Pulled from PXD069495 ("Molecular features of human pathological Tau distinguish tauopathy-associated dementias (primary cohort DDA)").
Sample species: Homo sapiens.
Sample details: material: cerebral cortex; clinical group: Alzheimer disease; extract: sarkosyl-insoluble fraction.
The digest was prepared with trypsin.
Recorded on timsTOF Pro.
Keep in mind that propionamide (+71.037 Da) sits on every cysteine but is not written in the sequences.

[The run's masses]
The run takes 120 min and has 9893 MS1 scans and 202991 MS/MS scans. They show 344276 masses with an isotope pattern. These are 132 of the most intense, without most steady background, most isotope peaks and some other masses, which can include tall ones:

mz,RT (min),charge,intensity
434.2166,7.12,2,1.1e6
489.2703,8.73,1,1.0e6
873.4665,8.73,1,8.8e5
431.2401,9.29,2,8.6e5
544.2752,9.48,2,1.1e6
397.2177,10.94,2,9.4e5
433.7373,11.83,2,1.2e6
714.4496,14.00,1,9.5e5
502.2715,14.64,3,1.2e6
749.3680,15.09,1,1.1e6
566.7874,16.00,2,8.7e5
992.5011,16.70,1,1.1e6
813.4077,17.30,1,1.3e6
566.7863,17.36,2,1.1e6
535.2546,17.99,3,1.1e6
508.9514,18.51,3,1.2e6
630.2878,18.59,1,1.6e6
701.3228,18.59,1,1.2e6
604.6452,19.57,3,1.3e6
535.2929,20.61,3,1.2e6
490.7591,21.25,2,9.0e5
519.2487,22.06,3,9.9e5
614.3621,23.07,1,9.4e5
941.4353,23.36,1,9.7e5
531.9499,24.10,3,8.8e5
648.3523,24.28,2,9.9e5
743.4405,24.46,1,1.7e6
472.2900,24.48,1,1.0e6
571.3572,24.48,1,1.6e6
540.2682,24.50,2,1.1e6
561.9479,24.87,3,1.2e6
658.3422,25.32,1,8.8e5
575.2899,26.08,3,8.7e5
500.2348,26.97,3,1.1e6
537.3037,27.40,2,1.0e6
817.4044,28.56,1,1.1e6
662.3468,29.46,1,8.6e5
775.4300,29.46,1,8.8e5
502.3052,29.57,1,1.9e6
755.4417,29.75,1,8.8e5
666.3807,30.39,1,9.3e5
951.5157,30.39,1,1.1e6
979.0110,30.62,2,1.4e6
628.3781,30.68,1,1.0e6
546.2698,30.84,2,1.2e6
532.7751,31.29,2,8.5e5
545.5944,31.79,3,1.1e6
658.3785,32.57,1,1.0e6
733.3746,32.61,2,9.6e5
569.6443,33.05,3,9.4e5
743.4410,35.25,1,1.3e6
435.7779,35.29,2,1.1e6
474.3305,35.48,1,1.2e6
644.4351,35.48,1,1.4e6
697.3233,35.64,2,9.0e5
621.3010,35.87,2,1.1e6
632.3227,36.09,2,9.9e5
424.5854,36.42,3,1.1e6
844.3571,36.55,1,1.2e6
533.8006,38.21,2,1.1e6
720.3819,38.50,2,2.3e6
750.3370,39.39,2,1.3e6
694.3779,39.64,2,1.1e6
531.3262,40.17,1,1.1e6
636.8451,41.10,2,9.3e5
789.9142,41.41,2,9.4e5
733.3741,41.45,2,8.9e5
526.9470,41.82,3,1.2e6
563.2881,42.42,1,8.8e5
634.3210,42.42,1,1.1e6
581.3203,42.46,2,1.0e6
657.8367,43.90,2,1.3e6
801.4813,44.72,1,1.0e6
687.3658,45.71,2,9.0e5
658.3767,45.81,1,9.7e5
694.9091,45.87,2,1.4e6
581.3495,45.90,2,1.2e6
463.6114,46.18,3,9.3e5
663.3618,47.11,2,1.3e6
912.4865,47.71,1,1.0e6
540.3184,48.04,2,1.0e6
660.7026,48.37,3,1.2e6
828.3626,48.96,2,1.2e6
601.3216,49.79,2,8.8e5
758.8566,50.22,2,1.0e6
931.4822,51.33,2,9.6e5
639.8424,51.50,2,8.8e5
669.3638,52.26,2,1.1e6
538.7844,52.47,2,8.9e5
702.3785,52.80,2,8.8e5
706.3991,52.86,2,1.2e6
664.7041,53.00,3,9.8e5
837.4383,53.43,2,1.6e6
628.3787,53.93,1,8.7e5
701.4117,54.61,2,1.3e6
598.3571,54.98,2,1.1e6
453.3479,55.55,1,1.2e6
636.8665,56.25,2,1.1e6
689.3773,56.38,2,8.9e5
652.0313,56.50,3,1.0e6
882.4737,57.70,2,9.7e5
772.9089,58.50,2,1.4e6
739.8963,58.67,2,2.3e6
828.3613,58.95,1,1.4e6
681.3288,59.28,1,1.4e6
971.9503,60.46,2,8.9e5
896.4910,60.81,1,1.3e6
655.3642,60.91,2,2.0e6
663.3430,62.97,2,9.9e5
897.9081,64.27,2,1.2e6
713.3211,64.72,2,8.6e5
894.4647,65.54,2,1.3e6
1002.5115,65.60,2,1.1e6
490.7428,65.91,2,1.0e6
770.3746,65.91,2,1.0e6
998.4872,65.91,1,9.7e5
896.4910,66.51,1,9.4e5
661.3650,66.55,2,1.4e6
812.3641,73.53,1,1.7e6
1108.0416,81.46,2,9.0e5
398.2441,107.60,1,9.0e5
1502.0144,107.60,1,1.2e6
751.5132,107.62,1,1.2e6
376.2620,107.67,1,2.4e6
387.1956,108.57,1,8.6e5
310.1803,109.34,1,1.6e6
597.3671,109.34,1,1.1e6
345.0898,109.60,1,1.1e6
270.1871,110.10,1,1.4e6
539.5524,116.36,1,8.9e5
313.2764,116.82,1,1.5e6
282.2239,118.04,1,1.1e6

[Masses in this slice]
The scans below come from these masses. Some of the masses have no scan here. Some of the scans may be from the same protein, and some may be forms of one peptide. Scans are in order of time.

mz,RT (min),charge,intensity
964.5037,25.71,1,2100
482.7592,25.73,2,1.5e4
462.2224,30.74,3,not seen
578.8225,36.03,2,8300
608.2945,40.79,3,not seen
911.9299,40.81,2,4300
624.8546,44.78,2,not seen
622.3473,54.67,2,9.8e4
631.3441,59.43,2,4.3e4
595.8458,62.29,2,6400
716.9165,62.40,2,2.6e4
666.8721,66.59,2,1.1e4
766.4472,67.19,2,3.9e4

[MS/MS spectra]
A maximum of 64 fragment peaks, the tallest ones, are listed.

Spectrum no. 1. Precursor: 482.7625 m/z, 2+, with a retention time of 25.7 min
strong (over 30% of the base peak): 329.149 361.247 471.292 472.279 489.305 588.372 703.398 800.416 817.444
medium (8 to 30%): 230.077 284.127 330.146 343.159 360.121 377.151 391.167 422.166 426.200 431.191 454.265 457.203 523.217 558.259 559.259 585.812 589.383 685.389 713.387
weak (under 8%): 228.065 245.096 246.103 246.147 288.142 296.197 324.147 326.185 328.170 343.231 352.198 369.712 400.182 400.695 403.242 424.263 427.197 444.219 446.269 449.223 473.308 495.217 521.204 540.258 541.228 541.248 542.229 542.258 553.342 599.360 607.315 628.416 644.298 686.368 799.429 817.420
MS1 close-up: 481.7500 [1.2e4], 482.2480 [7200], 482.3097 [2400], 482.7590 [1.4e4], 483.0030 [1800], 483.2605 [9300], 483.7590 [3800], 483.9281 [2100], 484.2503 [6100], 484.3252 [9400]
Sequence: FNDVQTLK (0.99)
Source protein: Plectin (PLEC, Q15149)
Matched peaks: 817.444 y7+; 703.398 y6+; 472.279 y4-NH3+; 361.247 y3+; 588.372 y5+; 329.149 internal-NDV; 471.292 y4-H2O+; 800.416 y7-NH3+; 489.305 y4+; 457.203 internal-NDVQ; 377.151 b3+; 343.159 internal-DVQ; 230.077 internal-ND; 685.389 y6-H2O+; 360.121 b3-NH3+; 245.096 b2-NH3+; 686.368 y6-NH3+; 343.231 y3-H2O+; 352.198 y6++; 799.429 y7-H2O+

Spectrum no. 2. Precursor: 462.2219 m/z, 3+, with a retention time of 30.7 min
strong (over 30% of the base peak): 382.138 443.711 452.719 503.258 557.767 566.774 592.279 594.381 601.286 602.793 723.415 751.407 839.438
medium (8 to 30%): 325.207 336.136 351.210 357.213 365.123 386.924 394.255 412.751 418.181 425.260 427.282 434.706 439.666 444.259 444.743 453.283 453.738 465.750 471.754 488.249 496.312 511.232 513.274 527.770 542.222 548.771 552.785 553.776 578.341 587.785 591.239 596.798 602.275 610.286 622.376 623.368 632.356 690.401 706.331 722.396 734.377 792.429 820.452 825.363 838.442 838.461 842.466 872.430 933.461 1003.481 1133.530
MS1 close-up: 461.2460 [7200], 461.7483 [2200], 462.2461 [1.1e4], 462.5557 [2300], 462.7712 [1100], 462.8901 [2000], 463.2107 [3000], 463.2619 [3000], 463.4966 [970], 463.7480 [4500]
Sequence: EDHPARPTVESF (0.99)
Source protein: Plectin (PLEC, Q15149)
Matched peaks: 566.774 b10++; 382.138 b3+; 452.719 b8++; 601.286 b11-H2O++; 557.767 b10-H2O++; 443.711 b8-H2O++; 706.331 b6+; 610.286 b11++; 453.738 y8++

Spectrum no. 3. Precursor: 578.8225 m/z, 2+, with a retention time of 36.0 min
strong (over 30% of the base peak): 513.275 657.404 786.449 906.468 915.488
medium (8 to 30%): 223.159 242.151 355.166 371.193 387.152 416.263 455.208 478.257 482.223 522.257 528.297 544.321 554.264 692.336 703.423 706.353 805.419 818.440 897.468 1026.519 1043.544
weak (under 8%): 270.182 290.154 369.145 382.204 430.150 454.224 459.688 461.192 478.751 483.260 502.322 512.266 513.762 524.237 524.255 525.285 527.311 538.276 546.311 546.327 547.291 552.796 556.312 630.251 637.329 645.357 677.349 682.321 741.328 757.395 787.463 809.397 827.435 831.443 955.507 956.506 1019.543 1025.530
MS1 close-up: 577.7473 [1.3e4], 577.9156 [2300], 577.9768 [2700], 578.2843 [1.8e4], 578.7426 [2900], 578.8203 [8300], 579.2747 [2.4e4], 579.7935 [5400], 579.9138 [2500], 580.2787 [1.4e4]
Sequence: IQEELQQLR (0.99)
Source protein: Plectin (PLEC, Q15149)
Matched peaks: 915.488 y7+; 786.449 y6+; 657.404 y5+; 513.275 y8-H2O++; 544.321 y4+; 1043.544 y8+; 1026.519 y8-NH3+; 482.223 b4-H2O+; 371.193 b3+; 416.263 y3+; 387.152 internal-QEE; 242.151 b2+; 1025.530 y8-H2O+; 513.762 y8-NH3++

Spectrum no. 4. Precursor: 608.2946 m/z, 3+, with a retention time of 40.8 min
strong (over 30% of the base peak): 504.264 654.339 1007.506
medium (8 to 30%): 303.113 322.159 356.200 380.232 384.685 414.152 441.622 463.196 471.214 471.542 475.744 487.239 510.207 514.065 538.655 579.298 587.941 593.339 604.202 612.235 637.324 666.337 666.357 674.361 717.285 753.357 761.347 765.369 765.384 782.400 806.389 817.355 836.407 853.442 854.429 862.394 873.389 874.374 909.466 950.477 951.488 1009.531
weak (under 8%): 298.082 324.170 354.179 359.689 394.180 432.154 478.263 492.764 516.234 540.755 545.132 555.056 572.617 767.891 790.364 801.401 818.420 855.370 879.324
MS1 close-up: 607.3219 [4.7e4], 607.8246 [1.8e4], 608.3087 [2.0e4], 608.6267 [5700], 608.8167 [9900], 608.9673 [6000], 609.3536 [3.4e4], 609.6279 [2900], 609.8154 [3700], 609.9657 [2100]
Sequence: GDECQLVGPAQPSHWK (0.99)
Source protein: Plectin (PLEC, Q15149)
Matched peaks: 654.339 y5+; 504.264 y9++; 1007.506 y9+; 782.400 y6+; 717.285 b6+; 475.744 y8++; 674.361 y12++; 853.442 y7+; 303.113 internal-CQ; 873.389 b8+; 604.202 b5+; 836.407 y7-NH3+; 765.369 y6-NH3+; 950.477 y8+; 432.154 internal-ECQ; 855.370 b8-H2O+; 354.179 internal-GPAQ

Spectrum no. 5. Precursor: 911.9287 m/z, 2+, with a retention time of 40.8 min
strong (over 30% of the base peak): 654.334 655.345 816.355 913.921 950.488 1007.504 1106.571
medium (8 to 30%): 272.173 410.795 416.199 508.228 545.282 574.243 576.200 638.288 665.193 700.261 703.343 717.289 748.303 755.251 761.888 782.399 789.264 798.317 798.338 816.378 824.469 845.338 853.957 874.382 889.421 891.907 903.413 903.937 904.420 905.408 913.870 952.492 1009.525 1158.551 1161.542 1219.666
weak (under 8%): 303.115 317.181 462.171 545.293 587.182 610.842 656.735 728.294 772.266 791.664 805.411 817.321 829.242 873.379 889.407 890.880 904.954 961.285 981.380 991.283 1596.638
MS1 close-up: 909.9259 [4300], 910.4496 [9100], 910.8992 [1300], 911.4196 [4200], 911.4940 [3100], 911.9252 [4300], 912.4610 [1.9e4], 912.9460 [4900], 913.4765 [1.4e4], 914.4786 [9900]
The same neutral mass as scan 4, at another charge and at about the same time. Recurring here: that scan's b6+, b8+, y5+, y6+, y8+ and y9+.
Sequence: GDECQLVGPAQPSHWK (0.90)
Source protein: Plectin (PLEC, Q15149)
Matched peaks: 1007.504 y9+; 654.334 y5+; 950.488 y8+; 1106.571 y10+; 816.355 b7+; 717.289 b6+; 903.413 prec-NH3++; 782.399 y6+; 416.199 internal-CQL; 508.228 internal-PSHW; 798.338 b7-H2O+; 1219.666 y11+; 545.282 y10-NH3++; 700.261 b6-NH3+; 587.182 b5-NH3+; 873.379 b8+; 303.115 internal-CQ

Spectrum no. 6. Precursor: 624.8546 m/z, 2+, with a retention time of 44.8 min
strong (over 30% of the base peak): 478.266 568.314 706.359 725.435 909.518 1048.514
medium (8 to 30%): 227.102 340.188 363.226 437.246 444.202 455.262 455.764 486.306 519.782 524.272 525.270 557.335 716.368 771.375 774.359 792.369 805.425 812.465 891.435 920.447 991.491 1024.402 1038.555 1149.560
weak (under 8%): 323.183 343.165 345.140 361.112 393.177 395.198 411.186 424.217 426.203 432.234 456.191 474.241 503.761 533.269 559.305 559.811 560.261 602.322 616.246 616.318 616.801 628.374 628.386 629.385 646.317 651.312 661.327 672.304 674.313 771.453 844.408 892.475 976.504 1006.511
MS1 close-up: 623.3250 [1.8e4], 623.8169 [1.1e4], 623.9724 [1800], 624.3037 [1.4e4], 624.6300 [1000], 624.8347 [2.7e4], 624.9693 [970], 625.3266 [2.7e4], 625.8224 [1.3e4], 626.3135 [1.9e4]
Sequence: LPEPSPAAPTLR (0.99)
Source protein: Plectin (PLEC, Q15149)
Matched peaks: 909.518 y9+; 725.435 y7+; 568.314 y11++; 1038.555 y10+; 363.226 y7++; 812.465 y8+; 486.306 y4+; 455.262 y9++; 340.188 b3+; 557.335 y5+; 437.246 b4+; 519.782 y10++; 524.272 b5+; 628.374 y6+; 411.186 internal-PEPS; 424.217 internal-PSPAA; 892.475 y9-NH3+; 559.811 y11-H2O++ iso1; 559.305 y11-H2O++

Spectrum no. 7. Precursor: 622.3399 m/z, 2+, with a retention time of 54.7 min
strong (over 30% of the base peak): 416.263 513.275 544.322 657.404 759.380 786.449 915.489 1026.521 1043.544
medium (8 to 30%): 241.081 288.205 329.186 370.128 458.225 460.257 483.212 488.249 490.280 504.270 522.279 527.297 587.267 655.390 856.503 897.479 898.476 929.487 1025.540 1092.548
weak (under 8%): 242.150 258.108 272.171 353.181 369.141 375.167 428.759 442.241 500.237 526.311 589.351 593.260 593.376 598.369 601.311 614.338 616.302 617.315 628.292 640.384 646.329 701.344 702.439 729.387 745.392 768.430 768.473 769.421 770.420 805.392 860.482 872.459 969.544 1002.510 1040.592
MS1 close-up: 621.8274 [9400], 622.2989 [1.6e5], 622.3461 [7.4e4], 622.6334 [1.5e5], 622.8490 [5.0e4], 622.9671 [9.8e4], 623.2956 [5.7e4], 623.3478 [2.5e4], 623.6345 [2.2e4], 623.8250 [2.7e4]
Compared with scan 3, the neutral mass is about 87.03 Da heavier. Recurring here: scan 3's y3+, y4+, y5+, y6+, y7+ and y8+. Moved by the same mass: scan 3's b2+ to 329.186 (b3+ here), b3+ to 458.225 (b4+ here).
Sequence: SIQEELQQLR (0.99)
Source protein: Plectin (PLEC, Q15149)
Matched peaks: 915.489 y7+; 1043.544 y8+; 786.449 y6+; 657.404 y5+; 544.322 y4+; 513.275 y8-H2O++; 416.263 y3+; 1026.521 y8-NH3+; 527.297 y4-NH3+; 587.267 b5+; 522.279 y8++; 898.476 y7-NH3+; 329.186 b3+; 1025.540 y8-H2O+; 288.205 y2+; 458.225 b4+; 897.479 y7-H2O+; 768.430 y6-H2O+; 258.108 internal-QE; 500.237 internal-IQEE; 526.311 y4-H2O+; 242.150 internal-IQ; 640.384 y5-NH3+; 769.421 y6-NH3+

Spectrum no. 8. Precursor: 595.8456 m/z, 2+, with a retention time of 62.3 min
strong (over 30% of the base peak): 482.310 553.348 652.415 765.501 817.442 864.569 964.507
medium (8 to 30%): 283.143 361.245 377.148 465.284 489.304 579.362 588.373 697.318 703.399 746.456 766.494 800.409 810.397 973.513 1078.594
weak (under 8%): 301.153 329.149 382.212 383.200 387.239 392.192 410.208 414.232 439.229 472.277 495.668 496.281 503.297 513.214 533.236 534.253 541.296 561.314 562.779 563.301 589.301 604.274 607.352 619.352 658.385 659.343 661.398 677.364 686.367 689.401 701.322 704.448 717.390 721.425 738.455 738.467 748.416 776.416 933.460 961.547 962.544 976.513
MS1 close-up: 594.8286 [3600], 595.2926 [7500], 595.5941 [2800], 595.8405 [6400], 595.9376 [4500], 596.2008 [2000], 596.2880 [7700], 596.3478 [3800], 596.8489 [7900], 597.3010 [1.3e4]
Compared with scan 1, this peptide measures about 226.17 Da heavier. Recurring here: that scan's y3+, y4+, y5+, y6+ and y7+.
Sequence: LLFNDVQTLK (0.99)
Source protein: Plectin (PLEC, Q15149)
Matched peaks: 964.507 y8+; 817.442 y7+; 703.399 y6+; 489.304 y4+; 588.373 y5+; 800.409 y7-NH3+; 361.245 y3+; 377.148 internal-FND; 472.277 y4-NH3+; 686.367 y6-NH3+

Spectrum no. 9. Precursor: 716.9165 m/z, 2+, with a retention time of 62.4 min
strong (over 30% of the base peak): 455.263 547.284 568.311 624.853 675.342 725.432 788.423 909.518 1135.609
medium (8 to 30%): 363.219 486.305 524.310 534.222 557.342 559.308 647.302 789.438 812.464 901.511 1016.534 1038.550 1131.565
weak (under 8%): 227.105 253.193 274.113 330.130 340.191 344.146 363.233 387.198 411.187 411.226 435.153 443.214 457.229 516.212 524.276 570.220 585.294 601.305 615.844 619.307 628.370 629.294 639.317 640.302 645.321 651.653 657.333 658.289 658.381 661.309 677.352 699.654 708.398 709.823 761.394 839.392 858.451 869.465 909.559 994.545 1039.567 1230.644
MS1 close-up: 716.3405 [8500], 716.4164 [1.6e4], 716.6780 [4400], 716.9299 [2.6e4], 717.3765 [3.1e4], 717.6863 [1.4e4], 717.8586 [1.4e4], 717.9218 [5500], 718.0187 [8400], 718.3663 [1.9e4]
Relative to scan 6, this peptide measures about 184.12 Da heavier. Shared peaks include that scan's y4+, y5+, y7+, y7++, y8+, y9+, y9++ and y11++. Moved by the same mass: that scan's b3+ to 524.310 (b5+ here), b5+ to 708.398 (b7+ here).
Sequence: LALPEPSPAAPTLR (0.99)
Source protein: Plectin (PLEC, Q15149)
Matched peaks: 909.518 y9+; 568.311 y11++; 725.432 y7+; 1135.609 y11+; 455.263 y9++; 624.853 y12++; 486.305 y4+; 559.308 y11-H2O++; 812.464 y8+; 363.219 y7++; 557.342 y5+; 524.310 b5+; 708.398 b7+; 227.105 internal-PE; 411.187 internal-PEPS; 411.226 internal-ALPE; 615.844 y12-H2O++

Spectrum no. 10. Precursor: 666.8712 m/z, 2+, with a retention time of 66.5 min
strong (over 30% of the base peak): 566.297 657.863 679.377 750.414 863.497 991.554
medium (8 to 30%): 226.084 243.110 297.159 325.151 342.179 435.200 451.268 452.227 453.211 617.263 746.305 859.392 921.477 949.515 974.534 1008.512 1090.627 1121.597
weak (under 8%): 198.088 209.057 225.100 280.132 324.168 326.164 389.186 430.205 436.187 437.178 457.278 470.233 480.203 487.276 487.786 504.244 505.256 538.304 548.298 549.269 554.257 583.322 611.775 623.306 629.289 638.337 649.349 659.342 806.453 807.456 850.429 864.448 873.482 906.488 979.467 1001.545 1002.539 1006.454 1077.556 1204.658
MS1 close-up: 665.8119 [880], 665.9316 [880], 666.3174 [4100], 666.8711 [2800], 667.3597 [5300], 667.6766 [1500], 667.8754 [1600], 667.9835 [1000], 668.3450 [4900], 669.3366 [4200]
Sequence: QNVQIALDYLR (0.99)
Source protein: Plectin (PLEC, Q15149)
Matched peaks: 750.414 y6+; 863.497 y7+; 991.554 y8+; 657.863 prec-H2O++; 566.297 y4+; 679.377 y5+; 451.268 y3+; 1090.627 y9+; 453.211 b4-NH3+; 325.151 b3-NH3+; 342.179 b3+; 974.534 y8-NH3+; 452.227 b4-H2O+; 243.110 b2+; 226.084 b2-NH3+; 225.100 b2-H2O+; 487.276 y8-H2O++; 324.168 b3-H2O+; 1204.658 y10+; 470.233 b4+; 583.322 b5+; 549.269 y4-NH3+; 864.448 b8-H2O+

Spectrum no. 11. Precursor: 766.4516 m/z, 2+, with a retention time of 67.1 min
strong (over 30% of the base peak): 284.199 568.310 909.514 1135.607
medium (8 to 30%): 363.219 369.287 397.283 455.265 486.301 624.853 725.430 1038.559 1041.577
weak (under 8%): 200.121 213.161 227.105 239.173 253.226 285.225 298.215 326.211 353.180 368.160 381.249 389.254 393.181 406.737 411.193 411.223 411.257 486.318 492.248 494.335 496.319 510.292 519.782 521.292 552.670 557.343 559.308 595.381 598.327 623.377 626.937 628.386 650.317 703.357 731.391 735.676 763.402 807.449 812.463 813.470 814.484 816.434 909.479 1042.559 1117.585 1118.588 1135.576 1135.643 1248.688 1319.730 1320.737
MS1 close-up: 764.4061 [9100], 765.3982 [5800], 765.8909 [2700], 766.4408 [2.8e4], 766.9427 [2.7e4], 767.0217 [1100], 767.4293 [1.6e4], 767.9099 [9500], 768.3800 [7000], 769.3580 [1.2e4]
Against scan 9, this peptide measures about 99.07 Da heavier. Shared peaks include that scan's y7+, y7++, y8+, y9+, y9++, y11+, y11++ and y12++. Shifted by that mass: scan 9's b5+ to 623.377 (b6+ here).
Sequence: VLALPEPSPAAPTLR (0.99)
Source protein: Plectin (PLEC, Q15149)
Matched peaks: 1135.607 y11+; 284.199 b3+; 909.514 y9+; 568.310 y11++; 624.853 y12++; 455.265 y9++; 369.287 a4+; 397.283 b4+; 725.430 y7+; 1038.559 y10+; 486.301 y4+; 363.219 y7++; 623.377 b6+; 213.161 b2+; 812.463 y8+; 227.105 internal-PE; 557.343 y5+; 559.308 y11-H2O++; 595.381 a6+; 1320.737 y13+ iso1; 494.335 b5+; 1118.588 y11-NH3+; 406.737 y8++; 1319.730 y13+; 411.223 internal-ALPE; 298.215 internal-LAL; 628.386 y6+; 1248.688 y12+; 353.180 internal-PSPA; 1117.585 y11-H2O+; 519.782 y10++; 389.254 y3+; 807.449 b8+

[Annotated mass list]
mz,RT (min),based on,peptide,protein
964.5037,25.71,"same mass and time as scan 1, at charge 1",FNDVQTLK,PLEC
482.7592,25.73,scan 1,FNDVQTLK,PLEC
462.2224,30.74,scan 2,EDHPARPTVESF,PLEC
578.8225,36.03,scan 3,IQEELQQLR,PLEC
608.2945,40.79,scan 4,GDECQLVGPAQPSHWK,PLEC
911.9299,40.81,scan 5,GDECQLVGPAQPSHWK,PLEC
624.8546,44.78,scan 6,LPEPSPAAPTLR,PLEC
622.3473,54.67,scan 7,SIQEELQQLR,PLEC
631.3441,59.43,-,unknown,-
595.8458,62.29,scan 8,LLFNDVQTLK,PLEC
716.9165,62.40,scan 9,LALPEPSPAAPTLR,PLEC
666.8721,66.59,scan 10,QNVQIALDYLR,PLEC
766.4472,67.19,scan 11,VLALPEPSPAAPTLR,PLEC

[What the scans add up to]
- Scans 1, 2, 3, 4, 5, 6, 7, 8, 9, 10 and 11: 10 peptides of Plectin (PLEC, Q15149). These scans cover residues 238-248, 588-597, 822-833, 962-977, 1187-1201 and 1554-1563 of its 4684 residues.